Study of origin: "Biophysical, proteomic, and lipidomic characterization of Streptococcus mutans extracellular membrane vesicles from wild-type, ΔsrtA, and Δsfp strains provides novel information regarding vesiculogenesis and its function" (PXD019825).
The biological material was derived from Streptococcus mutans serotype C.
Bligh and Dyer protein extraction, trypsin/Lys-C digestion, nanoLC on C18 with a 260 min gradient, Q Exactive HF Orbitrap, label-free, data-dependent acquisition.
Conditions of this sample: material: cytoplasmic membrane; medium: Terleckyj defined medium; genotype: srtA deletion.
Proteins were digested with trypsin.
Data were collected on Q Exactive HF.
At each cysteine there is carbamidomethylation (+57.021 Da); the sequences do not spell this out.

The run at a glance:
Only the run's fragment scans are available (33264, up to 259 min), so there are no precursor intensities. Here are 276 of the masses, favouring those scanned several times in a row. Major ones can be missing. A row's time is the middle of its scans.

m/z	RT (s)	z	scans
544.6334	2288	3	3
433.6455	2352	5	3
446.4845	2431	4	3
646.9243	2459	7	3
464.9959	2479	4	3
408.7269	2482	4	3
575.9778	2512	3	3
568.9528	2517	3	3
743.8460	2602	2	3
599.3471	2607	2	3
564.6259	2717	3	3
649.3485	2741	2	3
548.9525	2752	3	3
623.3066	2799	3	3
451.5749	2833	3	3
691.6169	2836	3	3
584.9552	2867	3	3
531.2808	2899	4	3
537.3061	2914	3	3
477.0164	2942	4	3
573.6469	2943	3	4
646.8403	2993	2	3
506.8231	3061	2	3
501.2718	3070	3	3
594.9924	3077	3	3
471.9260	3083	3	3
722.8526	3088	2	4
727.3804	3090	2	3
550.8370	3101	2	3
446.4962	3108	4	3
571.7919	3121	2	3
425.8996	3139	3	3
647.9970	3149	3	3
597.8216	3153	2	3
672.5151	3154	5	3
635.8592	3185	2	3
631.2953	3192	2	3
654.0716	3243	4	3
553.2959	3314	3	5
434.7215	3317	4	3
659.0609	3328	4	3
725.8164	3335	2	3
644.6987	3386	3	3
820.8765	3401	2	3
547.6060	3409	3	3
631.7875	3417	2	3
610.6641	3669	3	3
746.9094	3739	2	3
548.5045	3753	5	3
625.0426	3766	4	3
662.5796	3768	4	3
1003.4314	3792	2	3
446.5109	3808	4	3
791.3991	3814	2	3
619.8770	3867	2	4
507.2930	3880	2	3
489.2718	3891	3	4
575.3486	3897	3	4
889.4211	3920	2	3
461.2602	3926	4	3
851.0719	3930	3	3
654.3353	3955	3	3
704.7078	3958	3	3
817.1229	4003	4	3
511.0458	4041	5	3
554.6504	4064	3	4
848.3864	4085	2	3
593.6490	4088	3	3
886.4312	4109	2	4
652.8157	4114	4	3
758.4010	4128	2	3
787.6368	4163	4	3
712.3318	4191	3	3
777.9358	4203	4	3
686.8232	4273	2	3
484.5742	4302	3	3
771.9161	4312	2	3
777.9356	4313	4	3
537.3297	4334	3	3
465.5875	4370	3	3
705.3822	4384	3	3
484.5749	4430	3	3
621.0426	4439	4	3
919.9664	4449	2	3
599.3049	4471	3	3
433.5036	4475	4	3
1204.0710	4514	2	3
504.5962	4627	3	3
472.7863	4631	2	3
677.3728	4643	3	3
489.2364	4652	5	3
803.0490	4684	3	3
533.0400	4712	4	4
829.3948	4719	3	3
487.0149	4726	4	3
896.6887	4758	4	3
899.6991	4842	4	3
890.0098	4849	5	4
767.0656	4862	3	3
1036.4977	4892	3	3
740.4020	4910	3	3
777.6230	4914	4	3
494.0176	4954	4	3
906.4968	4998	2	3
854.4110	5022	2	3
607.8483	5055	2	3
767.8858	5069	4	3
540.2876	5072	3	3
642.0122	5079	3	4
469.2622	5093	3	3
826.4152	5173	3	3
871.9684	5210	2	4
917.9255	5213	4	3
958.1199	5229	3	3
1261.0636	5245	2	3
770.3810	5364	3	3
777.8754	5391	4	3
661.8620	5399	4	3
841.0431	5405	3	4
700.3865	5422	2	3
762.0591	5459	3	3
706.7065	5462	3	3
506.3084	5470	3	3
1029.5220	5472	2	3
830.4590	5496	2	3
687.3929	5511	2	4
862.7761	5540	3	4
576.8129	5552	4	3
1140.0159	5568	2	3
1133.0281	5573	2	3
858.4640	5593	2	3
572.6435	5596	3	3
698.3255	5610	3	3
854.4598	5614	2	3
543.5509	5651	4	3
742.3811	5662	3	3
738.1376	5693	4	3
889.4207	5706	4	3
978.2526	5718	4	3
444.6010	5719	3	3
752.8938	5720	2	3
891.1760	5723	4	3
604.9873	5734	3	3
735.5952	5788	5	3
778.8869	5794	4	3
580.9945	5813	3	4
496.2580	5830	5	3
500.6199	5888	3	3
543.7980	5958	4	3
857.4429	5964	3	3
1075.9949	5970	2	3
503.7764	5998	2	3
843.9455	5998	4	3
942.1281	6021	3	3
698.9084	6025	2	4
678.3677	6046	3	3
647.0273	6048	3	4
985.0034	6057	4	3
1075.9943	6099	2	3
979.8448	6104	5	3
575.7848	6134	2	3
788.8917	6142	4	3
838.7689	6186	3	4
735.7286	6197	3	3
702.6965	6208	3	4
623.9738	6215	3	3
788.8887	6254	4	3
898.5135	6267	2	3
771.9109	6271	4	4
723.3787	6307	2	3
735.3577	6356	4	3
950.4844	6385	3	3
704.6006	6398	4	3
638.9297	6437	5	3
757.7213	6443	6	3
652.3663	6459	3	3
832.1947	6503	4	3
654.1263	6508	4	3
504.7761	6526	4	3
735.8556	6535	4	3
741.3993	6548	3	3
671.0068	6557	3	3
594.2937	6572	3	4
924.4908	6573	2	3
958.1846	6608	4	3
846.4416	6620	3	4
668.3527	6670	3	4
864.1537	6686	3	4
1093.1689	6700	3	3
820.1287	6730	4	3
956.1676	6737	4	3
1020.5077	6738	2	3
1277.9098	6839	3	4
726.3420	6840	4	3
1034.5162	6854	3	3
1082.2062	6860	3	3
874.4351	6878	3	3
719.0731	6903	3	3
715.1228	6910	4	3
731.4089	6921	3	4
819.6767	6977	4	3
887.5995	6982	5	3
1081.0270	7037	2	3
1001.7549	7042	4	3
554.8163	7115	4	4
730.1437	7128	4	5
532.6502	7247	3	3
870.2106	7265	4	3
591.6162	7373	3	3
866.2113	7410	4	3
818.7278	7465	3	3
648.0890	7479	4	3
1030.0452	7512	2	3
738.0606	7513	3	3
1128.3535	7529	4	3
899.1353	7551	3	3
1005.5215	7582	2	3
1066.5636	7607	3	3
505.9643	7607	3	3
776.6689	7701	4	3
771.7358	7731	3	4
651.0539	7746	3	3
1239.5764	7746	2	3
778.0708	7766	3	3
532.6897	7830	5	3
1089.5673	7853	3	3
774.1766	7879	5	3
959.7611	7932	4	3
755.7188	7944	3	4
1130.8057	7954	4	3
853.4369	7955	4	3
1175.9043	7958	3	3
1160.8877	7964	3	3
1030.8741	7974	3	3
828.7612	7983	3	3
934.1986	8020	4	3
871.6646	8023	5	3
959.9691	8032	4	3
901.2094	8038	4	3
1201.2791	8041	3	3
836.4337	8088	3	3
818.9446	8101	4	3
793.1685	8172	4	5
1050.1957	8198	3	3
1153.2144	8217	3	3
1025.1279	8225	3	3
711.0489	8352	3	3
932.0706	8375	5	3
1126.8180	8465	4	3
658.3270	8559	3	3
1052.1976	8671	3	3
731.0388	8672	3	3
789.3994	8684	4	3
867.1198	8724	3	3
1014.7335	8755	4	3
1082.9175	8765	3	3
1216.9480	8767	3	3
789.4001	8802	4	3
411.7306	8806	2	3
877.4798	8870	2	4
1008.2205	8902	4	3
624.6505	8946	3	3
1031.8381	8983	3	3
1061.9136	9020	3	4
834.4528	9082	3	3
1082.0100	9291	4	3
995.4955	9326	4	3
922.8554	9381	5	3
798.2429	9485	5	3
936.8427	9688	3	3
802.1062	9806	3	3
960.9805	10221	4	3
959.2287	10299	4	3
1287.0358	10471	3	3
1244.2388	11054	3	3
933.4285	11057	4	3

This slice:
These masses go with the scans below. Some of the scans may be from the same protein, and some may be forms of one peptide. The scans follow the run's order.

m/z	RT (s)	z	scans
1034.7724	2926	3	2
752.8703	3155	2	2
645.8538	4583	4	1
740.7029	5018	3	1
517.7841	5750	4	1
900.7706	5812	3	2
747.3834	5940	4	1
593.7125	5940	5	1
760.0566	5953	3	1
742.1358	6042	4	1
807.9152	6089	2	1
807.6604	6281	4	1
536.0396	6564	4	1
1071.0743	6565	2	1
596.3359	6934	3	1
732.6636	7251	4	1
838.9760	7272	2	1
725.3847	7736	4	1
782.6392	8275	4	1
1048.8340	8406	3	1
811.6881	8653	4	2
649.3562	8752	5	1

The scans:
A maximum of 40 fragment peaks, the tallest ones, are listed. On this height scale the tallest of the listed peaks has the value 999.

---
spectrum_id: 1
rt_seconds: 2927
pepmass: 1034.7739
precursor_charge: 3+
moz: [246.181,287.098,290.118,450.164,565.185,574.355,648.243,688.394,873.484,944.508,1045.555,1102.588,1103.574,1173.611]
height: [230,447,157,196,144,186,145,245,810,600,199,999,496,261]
Top candidate: N(+0.98)GNYDTGDDASDETASNSNAGTANANSQIVK
Estimated confidence: 85%
Peak assignments: 1102.588 [y11], 873.484 [y8], 944.508 [y9], 287.098 [b3], 1173.611 [y12], 688.394 [y6], 246.181 [y2], 1045.555 [y10], 450.164 [b4], 574.355 [y5], 565.185 [b5]

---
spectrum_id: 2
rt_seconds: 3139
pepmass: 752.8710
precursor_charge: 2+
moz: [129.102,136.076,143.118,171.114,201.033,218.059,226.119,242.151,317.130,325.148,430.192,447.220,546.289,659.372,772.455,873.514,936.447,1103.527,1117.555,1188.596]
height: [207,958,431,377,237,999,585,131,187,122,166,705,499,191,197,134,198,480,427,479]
Top candidate: GCVADETLLVGNEK
Estimated confidence: 99%
Peak assignments: 218.059 [b2], 447.220 [y4], 546.289 [y5], 1188.596 [y11], 143.118 [internal VA-28], 171.114 [internal VA], 129.102 [y1-18], 772.455 [y7], 659.372 [y6], 317.130 [b3], 430.192 [y4-17], 873.514 [y8]

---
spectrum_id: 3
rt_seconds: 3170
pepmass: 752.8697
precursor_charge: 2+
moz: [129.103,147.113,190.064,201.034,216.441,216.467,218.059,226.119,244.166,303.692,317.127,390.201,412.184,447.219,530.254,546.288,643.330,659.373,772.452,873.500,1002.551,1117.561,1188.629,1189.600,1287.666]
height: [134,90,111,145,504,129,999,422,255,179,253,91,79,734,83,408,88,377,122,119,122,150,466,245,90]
Same precursor as scan 2. Shared peaks include scan 2's b2, b3, y4, y5, y6, y7 and y8.
Top candidate: GCVADETLLVGNEK
Estimated confidence: 99%
Peak assignments: 218.059 [b2], 447.219 [y4], 1188.629 [y11], 546.288 [y5], 659.373 [y6], 317.127 [b3], 1117.561 [y10], 129.103 [y1-18], 772.452 [y7], 1002.551 [y9], 873.500 [y8], 190.064 [a2], 390.201 [y3], 147.113 [y1], 1287.666 [y12]

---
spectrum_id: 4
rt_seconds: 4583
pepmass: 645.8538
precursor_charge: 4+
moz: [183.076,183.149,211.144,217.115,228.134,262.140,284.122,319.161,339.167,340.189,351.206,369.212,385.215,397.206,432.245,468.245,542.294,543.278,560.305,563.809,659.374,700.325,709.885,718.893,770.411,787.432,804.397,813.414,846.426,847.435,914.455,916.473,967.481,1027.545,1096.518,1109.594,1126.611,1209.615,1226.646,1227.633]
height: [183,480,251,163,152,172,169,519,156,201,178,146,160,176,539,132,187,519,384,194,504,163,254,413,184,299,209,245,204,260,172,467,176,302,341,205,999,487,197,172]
Top candidate: EATLIRDGEEIKVPIEQVQIGDK
Estimated confidence: 90%
Peak assignments: 1126.611 [y10], 432.245 [y4], 543.278 [y5-17], 319.161 [y3], 659.374 [y6], 1209.615 [b11-18], 183.149 [internal PI-28], 916.473 [y8], 718.893 [b13-18^2], 560.305 [y5], 1096.518 [b10-18], 787.432 [y7], 211.144 [internal PI], 1109.594 [y10-17], 340.189 [internal PIE], 563.809 [y10^2], 542.294 [y5-18], 770.411 [y7-17], 183.076 [b2-18], 967.481 [b9-18], 397.206 [b4-18], 1227.633 [b11], 262.140 [y2], 284.122 [b3-18], 385.215 [y7-18^2], 228.134 [internal QV], 468.245 [internal PIEQ]

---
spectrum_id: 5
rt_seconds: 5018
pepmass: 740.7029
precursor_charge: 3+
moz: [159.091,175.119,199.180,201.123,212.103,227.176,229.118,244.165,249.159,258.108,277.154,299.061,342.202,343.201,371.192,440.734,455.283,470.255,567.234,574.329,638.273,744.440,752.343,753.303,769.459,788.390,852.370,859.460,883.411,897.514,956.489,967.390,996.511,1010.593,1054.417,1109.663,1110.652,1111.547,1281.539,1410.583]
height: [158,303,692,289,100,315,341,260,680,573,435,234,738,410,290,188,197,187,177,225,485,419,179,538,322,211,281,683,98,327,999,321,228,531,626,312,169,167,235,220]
Top candidate: IIN(+0.98)LLGGKENISDVDACMTR
Estimated confidence: 99%
Peak assignments: 342.202 [b3], 199.180 [a2], 1054.417 [y9], 753.303 [y6], 638.273 [y5], 967.390 [y8], 227.176 [b2], 175.119 [y1], 852.370 [y7], 1281.539 [y11], 1410.583 [y12], 455.283 [b4], 567.234 [y4], 883.411 [y16^2]

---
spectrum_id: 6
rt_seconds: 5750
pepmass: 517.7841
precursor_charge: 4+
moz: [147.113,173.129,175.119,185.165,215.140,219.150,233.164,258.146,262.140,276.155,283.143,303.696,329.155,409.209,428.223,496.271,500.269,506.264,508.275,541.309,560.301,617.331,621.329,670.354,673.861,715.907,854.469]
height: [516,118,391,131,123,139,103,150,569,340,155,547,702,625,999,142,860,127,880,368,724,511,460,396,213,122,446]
Top candidate: RGDVLELAHQINTIVFDK
Estimated confidence: 99%
Peak assignments: 428.223 [b4], 508.275 [y4], 560.301 [b10^2], 329.155 [b3], 409.209 [y3], 262.140 [y2], 147.113 [y1], 854.469 [b8], 670.354 [b6], 541.309 [b5], 673.861 [b12^2], 496.271 [b9^2], 215.140 [internal TI]

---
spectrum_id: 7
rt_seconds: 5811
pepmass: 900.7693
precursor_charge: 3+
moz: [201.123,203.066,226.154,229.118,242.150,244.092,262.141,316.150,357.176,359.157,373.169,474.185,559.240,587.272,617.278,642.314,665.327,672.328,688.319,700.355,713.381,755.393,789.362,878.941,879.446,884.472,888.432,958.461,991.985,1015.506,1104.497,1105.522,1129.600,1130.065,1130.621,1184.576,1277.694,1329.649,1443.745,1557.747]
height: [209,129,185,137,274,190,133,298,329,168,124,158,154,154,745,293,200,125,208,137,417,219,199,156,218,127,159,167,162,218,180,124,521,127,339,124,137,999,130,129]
Top candidate: SDIQDLLDSGVDIPKTDVTAPEEDK
Estimated confidence: 90%
Peak assignments: 1329.649 [y12], 617.278 [y5], 357.176 [internal DIQ], 316.150 [b3], 242.150 [internal IQ], 201.123 [internal VT], 688.319 [y6], 665.327 [y12^2], 789.362 [y7], 244.092 [internal QD], 226.154 [internal PK], 1104.497 [y10], 359.157 [internal DSGV], 958.461 [y18^2], 888.432 [y8], 559.240 [b5], 229.118 [internal DI], 262.141 [y2], 203.066 [b2], 1557.747 [y14], 672.328 [b6], 373.169 [y3-18], 1184.576 [y22-17^2]

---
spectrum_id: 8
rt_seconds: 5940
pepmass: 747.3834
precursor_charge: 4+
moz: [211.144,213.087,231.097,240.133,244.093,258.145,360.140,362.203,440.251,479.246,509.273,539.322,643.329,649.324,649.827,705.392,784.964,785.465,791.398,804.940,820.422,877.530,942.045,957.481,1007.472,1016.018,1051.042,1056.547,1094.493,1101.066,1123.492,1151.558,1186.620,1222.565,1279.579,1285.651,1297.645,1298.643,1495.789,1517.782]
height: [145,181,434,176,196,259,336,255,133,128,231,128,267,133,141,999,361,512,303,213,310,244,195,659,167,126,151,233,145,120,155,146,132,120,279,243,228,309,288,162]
Top candidate: GVTEEVATVADGQVLPITQVHDPVFSQK with a sodium ion in place of a proton (+21.982 Da); the site is not settled
Estimated confidence: 90%
Peak assignments: 705.392 [y6], 957.481 [b10], 231.097 [internal TE], 360.140 [internal TEE], 820.422 [y7], 1495.789 [y13], 1279.579 [b13], 643.329 [y11^2], 258.145 [b3], 362.203 [y3], 1285.651 [y11], 1056.547 [y9], 509.273 [y4], 804.940 [y14^2], 213.087 [internal DP], 240.133 [b3-18], 1051.042 [y19^2], 211.144 [internal LP], 1094.493 [b11], 440.251 [internal PITQ], 1186.620 [y22^2], 539.322 [internal PITQV], 479.246 [y8^2]

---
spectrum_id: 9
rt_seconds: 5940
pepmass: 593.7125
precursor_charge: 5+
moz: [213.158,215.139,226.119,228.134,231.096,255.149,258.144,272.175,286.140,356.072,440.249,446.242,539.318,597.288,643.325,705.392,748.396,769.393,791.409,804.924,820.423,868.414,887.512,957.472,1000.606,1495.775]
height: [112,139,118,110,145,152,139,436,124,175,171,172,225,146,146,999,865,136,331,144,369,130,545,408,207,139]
Against scan 8, the neutral mass is about 21.98 Da lighter. Shared peaks include scan 8's b3, b10, y6, y7, y11^2 and y13.
Top candidate: GVTEEVATVADGQVLPITQVHDPVFSQK
Estimated confidence: 60%
Peak assignments: 705.392 [y6], 748.396 [y13^2], 957.472 [b10], 820.423 [y7], 539.318 [internal PITQV], 440.249 [internal PITQ], 597.288 [b6-18], 643.325 [y11^2], 231.096 [internal TE], 1495.775 [y13], 215.139 [internal IT], 258.144 [b3], 286.140 [internal VAD], 213.158 [internal VL], 228.134 [internal QV]

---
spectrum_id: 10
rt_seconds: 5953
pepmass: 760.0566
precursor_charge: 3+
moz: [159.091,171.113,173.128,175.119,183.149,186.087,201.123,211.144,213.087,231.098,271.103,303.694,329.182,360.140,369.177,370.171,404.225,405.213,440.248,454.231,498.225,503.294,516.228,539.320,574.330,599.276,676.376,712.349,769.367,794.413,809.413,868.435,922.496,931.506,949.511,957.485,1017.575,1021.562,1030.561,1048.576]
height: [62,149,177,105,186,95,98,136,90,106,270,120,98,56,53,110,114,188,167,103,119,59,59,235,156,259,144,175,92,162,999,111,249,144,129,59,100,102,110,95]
Top candidate: GVTEEVATVADGQVLPITQVHD
Estimated confidence: 90%
Peak assignments: 809.413 [y7], 271.103 [y2], 599.276 [y5], 922.496 [y8], 539.320 [internal PITQV], 405.213 [y7^2], 183.149 [internal LP-28], 173.128 [internal VT-28], 440.248 [internal PITQ], 171.113 [internal VA], 676.376 [internal PITQVH], 211.144 [internal LP], 498.225 [y4], 868.435 [b9-18], 370.171 [y3], 231.098 [internal TE], 1021.562 [y9], 329.182 [internal TQV], 201.123 [internal VT], 186.087 [internal GQ], 769.367 [b8-18], 213.087 [internal TE-18], 957.485 [b10], 516.228 [b5], 360.140 [internal TEE], 369.177 [b4-18]

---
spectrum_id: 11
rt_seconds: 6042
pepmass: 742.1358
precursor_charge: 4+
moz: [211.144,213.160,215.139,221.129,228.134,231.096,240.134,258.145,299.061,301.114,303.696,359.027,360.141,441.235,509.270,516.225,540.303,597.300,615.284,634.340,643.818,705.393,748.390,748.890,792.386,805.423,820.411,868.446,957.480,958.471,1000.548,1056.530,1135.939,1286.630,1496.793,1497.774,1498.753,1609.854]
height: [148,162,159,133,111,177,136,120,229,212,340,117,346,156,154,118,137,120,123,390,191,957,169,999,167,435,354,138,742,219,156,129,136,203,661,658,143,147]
Relative to scan 8, this peptide measures about 20.99 Da lighter. Shared peaks include scan 8's b3, b10, y4, y6, y7 and y9.
Top candidate: GVTEEVATVADGQVLPITQ(+0.98)VHDPVFSQK
Estimated confidence: 85%
Peak assignments: 748.890 [y13^2], 705.393 [y6], 957.480 [b10], 1496.793 [y13], 805.423 [y14^2], 820.411 [y7], 360.141 [internal TEE], 301.114 [internal DGQ], 1286.630 [y11], 643.818 [y11^2], 231.096 [internal TE], 213.160 [internal VL], 215.139 [internal IT], 441.235 [internal PITQ(+0.98)], 509.270 [y4], 211.144 [internal LP], 1609.854 [y14], 868.446 [b9-18], 540.303 [internal PITQ(+0.98)V], 240.134 [b3-18], 1056.530 [y9], 615.284 [b6], 258.145 [b3], 516.225 [b5], 228.134 [internal QV]

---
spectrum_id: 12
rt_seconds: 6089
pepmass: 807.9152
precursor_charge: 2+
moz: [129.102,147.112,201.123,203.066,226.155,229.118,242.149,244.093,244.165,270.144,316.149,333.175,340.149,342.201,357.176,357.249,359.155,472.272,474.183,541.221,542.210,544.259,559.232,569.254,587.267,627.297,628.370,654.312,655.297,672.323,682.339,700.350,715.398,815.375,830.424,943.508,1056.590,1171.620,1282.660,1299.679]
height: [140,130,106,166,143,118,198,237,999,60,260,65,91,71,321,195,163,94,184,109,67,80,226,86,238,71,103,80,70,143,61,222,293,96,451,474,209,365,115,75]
Relative to scan 7, the neutral mass is about 1085.47 Da lighter. Shared peaks include that scan's b2, b3, b5 and b6. Shifted by that mass: that scan's y14 to 472.272 (y4 here).
Top candidate: SDIQDLLDSGVDIPK
Estimated confidence: 99%
Peak assignments: 244.165 [y2], 943.508 [y9], 830.424 [y8], 1171.620 [y11], 357.176 [internal DIQ], 715.398 [y7], 316.149 [b3], 244.093 [internal QD], 559.232 [b5], 1056.590 [y10], 242.149 [internal IQ], 357.249 [y3], 203.066 [b2], 359.155 [internal DSGV], 226.155 [y2-18], 672.323 [b6], 129.102 [y1-18], 147.112 [y1], 229.118 [internal DI], 1282.660 [y12-17], 541.221 [b5-18], 201.123 [internal DI-28], 628.370 [y6], 472.272 [y4], 654.312 [b6-18], 1299.679 [y12], 342.201 [internal DLL], 655.297 [b6-17], 542.210 [b5-17]

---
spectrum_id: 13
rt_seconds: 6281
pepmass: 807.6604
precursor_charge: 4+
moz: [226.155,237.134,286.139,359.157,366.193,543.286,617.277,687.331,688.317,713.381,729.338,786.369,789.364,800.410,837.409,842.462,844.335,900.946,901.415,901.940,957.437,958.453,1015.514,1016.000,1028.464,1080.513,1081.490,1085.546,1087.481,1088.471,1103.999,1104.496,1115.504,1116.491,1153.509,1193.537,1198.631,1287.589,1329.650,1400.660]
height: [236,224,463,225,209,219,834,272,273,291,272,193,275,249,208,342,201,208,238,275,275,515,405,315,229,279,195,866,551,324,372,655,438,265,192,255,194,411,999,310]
Top candidate: ADVLKSDIQDLLDSGVDIPKTDVTAPEEDK with an M+1 precursor
Estimated confidence: 90%
Peak assignments: 1329.650 [y12], 1085.546 [b10], 617.277 [y5], 1104.496 [y10], 1087.481 [y10-17], 958.453 [y18^2], 286.139 [b3], 842.462 [b8], 789.364 [y7], 688.317 [y6], 226.155 [internal PK], 359.157 [internal DSGV], 900.946 [y17^2], 1198.631 [b11]

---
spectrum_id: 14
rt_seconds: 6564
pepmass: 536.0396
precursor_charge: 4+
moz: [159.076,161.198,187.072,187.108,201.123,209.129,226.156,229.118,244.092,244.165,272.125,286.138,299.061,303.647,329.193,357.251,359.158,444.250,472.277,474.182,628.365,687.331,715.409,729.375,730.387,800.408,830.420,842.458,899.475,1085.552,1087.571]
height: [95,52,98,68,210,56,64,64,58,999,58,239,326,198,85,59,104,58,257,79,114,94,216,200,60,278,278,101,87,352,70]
Relative to scan 12, the neutral mass is about 526.31 Da heavier. The peaks in common include that scan's y2, y3, y4, y6, y7 and y8. Moved by the same mass: that scan's b2 to 729.375 (b7 here), b3 to 842.458 (b8 here), b5 to 1085.552 (b10 here).
Top candidate: ADVLKSDIQDLLDSGVDIPK
Estimated confidence: 99%
Peak assignments: 244.165 [y2], 1085.552 [b10], 830.420 [y8], 472.277 [y4], 286.138 [b3], 715.409 [y7], 201.123 [internal DI-28], 729.375 [b7], 628.365 [y6], 359.158 [internal DSGV], 842.458 [b8], 187.072 [b2], 159.076 [a2], 229.118 [internal DI], 226.156 [y2-18], 357.251 [y3], 272.125 [internal GVD], 244.092 [internal QD]

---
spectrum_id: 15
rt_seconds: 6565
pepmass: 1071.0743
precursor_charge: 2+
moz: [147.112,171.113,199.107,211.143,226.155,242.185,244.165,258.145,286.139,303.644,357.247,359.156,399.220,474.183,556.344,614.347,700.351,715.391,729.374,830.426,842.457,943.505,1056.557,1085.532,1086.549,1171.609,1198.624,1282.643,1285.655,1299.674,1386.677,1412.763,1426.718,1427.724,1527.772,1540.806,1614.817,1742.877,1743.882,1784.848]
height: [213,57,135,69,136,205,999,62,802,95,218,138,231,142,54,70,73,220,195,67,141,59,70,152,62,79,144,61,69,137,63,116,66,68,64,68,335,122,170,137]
The same neutral mass as scan 14, at another charge and at about the same time. Recurring here: scan 14's b3, b7, b8, b10, y2, y3 and y8.
Top candidate: ADVLKSDIQDLLDSGVDIPK
Estimated confidence: 99%
Peak assignments: 244.165 [y2], 286.139 [b3], 1614.817 [y15], 399.220 [b4], 715.391 [y7], 357.247 [y3], 147.112 [y1], 242.185 [internal LK], 729.374 [b7], 1085.532 [b10], 1198.624 [b11], 842.457 [b8], 359.156 [internal DSGV], 1299.674 [y12], 226.155 [y2-18], 1412.763 [y13], 1171.609 [y11], 614.347 [b6], 211.143 [internal IP], 1427.724 [b13 isotope], 830.426 [y8], 1426.718 [b13], 1527.772 [y14], 258.145 [a3], 1282.643 [y12-17], 943.505 [y9]

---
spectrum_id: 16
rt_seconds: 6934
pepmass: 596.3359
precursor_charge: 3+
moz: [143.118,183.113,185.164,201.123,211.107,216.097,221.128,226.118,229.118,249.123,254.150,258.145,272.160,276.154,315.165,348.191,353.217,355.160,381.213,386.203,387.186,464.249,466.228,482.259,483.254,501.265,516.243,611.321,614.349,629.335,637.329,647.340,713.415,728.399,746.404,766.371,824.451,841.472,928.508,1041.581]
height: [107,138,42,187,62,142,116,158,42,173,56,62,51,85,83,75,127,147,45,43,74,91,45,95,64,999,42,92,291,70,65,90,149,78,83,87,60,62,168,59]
Top candidate: EVGITFVISQVLPQEK
Estimated confidence: 99%
Peak assignments: 501.265 [y4], 614.349 [y5], 201.123 [a2], 249.123 [internal TF], 928.508 [y8], 226.118 [internal PQ], 713.415 [y6], 355.160 [internal PQE], 216.097 [internal SQ], 221.128 [internal TF-28], 482.259 [b5-18], 647.340 [b6], 276.154 [y2], 315.165 [internal SQV], 746.404 [b7], 728.399 [b7-18], 348.191 [internal TFV], 387.186 [y3-17], 629.335 [b6-18], 483.254 [y4-18], 211.107 [b2-18], 258.145 [a3], 841.472 [y7], 824.451 [y7-17], 1041.581 [y9], 254.150 [internal GIT-18], 272.160 [internal GIT], 381.213 [b4-18], 386.203 [y3-18], 229.118 [b2]

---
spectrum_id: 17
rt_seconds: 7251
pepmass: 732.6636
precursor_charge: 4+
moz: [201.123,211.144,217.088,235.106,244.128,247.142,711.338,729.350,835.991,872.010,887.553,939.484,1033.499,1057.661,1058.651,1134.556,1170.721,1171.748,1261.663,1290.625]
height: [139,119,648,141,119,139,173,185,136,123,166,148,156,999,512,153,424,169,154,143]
Top candidate: AATAQGQTPIFVASDGQLLGLITIADKVK with an M+1 precursor
Estimated confidence: 60%
Peak assignments: 1057.661 [y10], 729.350 [b8], 711.338 [b8-18], 887.553 [y8], 939.484 [b10], 835.991 [y16^2], 244.128 [b3]

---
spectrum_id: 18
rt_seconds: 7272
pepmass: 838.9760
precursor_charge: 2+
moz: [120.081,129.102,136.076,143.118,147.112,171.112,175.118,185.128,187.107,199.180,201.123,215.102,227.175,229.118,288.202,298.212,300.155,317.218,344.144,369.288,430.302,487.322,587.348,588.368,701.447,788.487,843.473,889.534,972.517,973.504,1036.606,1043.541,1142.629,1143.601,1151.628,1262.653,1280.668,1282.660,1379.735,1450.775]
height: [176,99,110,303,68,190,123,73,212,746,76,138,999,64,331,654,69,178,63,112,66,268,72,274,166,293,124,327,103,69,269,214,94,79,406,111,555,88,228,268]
Top candidate: LLAVEDFTSLTGLGLK
Estimated confidence: 99%
Peak assignments: 227.175 [b2], 199.180 [a2], 298.212 [b3], 1280.668 [y12], 1151.628 [y11], 889.534 [y9], 143.118 [internal AV-28], 788.487 [y8], 588.368 [y6], 1036.606 [y10], 487.322 [y5], 1450.775 [y14], 1379.735 [y13], 171.112 [internal AV], 317.218 [y3], 120.081 [Imm-F], 701.447 [y7], 1262.653 [y12-18], 129.102 [y1-18], 201.123 [internal SL], 185.128 [internal LA], 300.155 [internal AVE], 147.112 [y1], 430.302 [y4], 229.118 [internal VE], 344.144 [internal VED]

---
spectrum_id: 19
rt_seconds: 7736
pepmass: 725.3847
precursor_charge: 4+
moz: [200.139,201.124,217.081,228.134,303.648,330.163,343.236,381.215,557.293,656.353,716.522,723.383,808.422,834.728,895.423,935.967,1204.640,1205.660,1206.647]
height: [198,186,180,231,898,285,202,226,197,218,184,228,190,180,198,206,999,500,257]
Top candidate: TDLVQVTASLEALSEHPLSQAIVDYAK
Estimated confidence: 90%
Peak assignments: 1204.640 [y11], 330.163 [b3], 228.134 [internal VQ], 381.215 [y3], 656.353 [b6], 935.967 [y17^2], 200.139 [y2-18], 557.293 [b5], 201.124 [y2-17], 217.081 [b2]

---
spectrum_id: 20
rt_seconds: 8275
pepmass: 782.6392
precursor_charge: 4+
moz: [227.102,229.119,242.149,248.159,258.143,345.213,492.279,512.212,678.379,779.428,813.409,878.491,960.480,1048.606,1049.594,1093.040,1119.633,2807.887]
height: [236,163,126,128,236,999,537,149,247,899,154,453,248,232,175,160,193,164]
Top candidate: MMGDGFAVEPENGNIYSPVAGLVTSVFPTK
Estimated confidence: 90%
Peak assignments: 345.213 [y3], 779.428 [y7], 492.279 [y4], 878.491 [y8], 678.379 [y6], 227.102 [internal EP], 1048.606 [y10], 1119.633 [y11], 229.119 [internal VE], 248.159 [y2], 242.149 [internal AGL]

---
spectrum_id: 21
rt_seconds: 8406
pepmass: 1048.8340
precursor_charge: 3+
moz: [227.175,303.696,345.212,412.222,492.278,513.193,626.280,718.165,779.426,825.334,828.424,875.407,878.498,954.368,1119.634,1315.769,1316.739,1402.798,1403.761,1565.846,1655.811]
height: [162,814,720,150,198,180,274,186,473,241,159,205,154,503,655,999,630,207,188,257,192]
Compared with scan 20, the neutral mass is about 16.95 Da heavier. Shared peaks include that scan's y3, y4, y7, y8 and y11.
Top candidate: M(+15.99)MGDGFAVEPEN(+0.98)GNIYSPVAGLVTSVFPTK
Estimated confidence: 70%
Other possibilities: M(+15.99)MGDGFAVEPENGN(+0.98)IYSPVAGLVTSVFPTK, probability 10%
Peak assignments (best match): 1315.769 [y13], 345.212 [y3], 1119.634 [y11], 954.368 [b9], 779.426 [y7], 626.280 [internal PEN(+0.98)GNI], 1565.846 [y15], 825.334 [b8], 1402.798 [y14], 492.278 [y4], 513.193 [internal PEN(+0.98)GN], 878.498 [y8]

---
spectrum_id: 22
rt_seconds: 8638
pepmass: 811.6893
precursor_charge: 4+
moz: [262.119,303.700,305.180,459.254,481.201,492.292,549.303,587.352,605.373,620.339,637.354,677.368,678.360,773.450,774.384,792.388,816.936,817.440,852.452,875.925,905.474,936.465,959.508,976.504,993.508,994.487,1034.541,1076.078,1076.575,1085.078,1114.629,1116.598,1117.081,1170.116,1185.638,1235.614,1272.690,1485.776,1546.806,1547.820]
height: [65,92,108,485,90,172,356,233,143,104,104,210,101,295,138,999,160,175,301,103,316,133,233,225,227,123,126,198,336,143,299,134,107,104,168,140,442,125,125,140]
Top candidate: HALGLLTDDGLEVLVHVGLDTVALN(+0.98)GAPFSAK
Estimated confidence: 90%
Peak assignments: 792.388 [y8], 549.303 [y5], 1076.575 [b21-18^2 isotope], 905.474 [y9], 993.508 [b10], 976.504 [y10], 677.368 [y7], 1076.078 [b21-18^2], 492.292 [b5], 605.373 [b6], 1085.078 [b21^2], 1235.614 [b12], 774.384 [y8-18], 936.465 [b9], 1034.541 [b20^2], 305.180 [y3], 620.339 [y6], 637.354 [y19^3], 1170.116 [b23^2]

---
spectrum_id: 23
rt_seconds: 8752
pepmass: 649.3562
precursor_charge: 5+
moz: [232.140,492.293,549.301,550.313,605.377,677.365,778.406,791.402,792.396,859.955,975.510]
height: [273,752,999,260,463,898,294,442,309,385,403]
Compared with scan 22, the neutral mass is about 0.98 Da lighter. Shared peaks include scan 22's b5, b6, y5 and y7. Moved by the same mass: that scan's y8 to 791.402, y10 to 975.510.
Top candidate: HALGLLTDDGLEVLVHVGLDTVALNGAPFSAK
Estimated confidence: 60%
Peak assignments: 549.301 [y5], 677.365 [y7], 492.293 [b5], 605.377 [b6], 791.402 [y8], 975.510 [y10]

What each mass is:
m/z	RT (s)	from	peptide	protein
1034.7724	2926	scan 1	N(+0.98)GNYDTGDDASDETASNSNAGTANANSQIVK	PTS transporter subunit EIIC (A0AAX1K1K8)
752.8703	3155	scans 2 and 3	GCVADETLLVGNEK	Copper-exporting P-type ATPase (A0AAX1K0A7)
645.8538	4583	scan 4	EATLIRDGEEIKVPIEQVQIGDK	a variant or close relative of Copper-exporting P-type ATPase (A0AAX1K0A7)
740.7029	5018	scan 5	IIN(+0.98)LLGGKENISDVDACMTR	PTS transporter subunit EIIC (A0AAX1K1K8)
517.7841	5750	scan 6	RGDVLELAHQINTIVFDK	Copper-exporting P-type ATPase (A0AAX1K0A7)
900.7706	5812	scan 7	SDIQDLLDSGVDIPKTDVTAPEEDK	a variant or close relative of PTS transporter subunit EIIC (A0AAX1K1K8)
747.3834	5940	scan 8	GVTEEVATVADGQVLPITQVHDPVFSQK + a sodium ion in place of a proton (+21.982 Da) (site open)	PTS transporter subunit EIIC (A0AAX1K1K8)
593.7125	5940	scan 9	GVTEEVATVADGQVLPITQVHDPVFSQK (uncertain)	PTS transporter subunit EIIC (A0AAX1K1K8), if the peptide is right
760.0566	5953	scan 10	GVTEEVATVADGQVLPITQVHD	PTS transporter subunit EIIC (A0AAX1K1K8)
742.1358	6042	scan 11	GVTEEVATVADGQVLPITQ(+0.98)VHDPVFSQK	PTS transporter subunit EIIC (A0AAX1K1K8)
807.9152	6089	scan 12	SDIQDLLDSGVDIPK	PTS transporter subunit EIIC (A0AAX1K1K8)
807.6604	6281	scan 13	ADVLKSDIQDLLDSGVDIPKTDVTAPEEDK with an M+1 precursor	a variant or close relative of PTS transporter subunit EIIC (A0AAX1K1K8)
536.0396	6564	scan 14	ADVLKSDIQDLLDSGVDIPK	PTS transporter subunit EIIC (A0AAX1K1K8)
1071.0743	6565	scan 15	ADVLKSDIQDLLDSGVDIPK	PTS transporter subunit EIIC (A0AAX1K1K8)
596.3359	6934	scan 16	EVGITFVISQVLPQEK	Copper-exporting P-type ATPase (A0AAX1K0A7)
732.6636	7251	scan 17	AATAQGQTPIFVASDGQLLGLITIADKVK with an M+1 precursor (uncertain)	Copper-exporting P-type ATPase (A0AAX1K0A7), if the peptide is right
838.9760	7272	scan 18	LLAVEDFTSLTGLGLK	Copper-exporting P-type ATPase (A0AAX1K0A7)
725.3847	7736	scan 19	TDLVQVTASLEALSEHPLSQAIVDYAK	Copper-exporting P-type ATPase (A0AAX1K0A7)
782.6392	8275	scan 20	MMGDGFAVEPENGNIYSPVAGLVTSVFPTK	PTS transporter subunit EIIC (A0AAX1K1K8)
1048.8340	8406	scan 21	M(+15.99)MGDGFAVEPEN(+0.98)GNIYSPVAGLVTSVFPTK (uncertain)	PTS transporter subunit EIIC (A0AAX1K1K8)
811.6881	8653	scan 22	HALGLLTDDGLEVLVHVGLDTVALN(+0.98)GAPFSAK	PTS transporter subunit EIIC (A0AAX1K1K8)
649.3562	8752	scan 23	HALGLLTDDGLEVLVHVGLDTVALNGAPFSAK (uncertain)	PTS transporter subunit EIIC (A0AAX1K1K8), if the peptide is right

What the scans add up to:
- Scans 1, 5, 7, 8, 10, 11, 12, 13, 14, 15, 20, 21 and 22: 10 peptides of PTS transporter subunit EIIC (IGS65_007030, A0AAX1K1K8) or of its close relatives. Scans 9 and 23 may belong here too.
- Scans 2, 3, 4, 6, 16, 18 and 19: 6 peptides of Copper-exporting P-type ATPase (IGS65_005740, A0AAX1K0A7) or of its close relatives. Scan 17 may belong here too.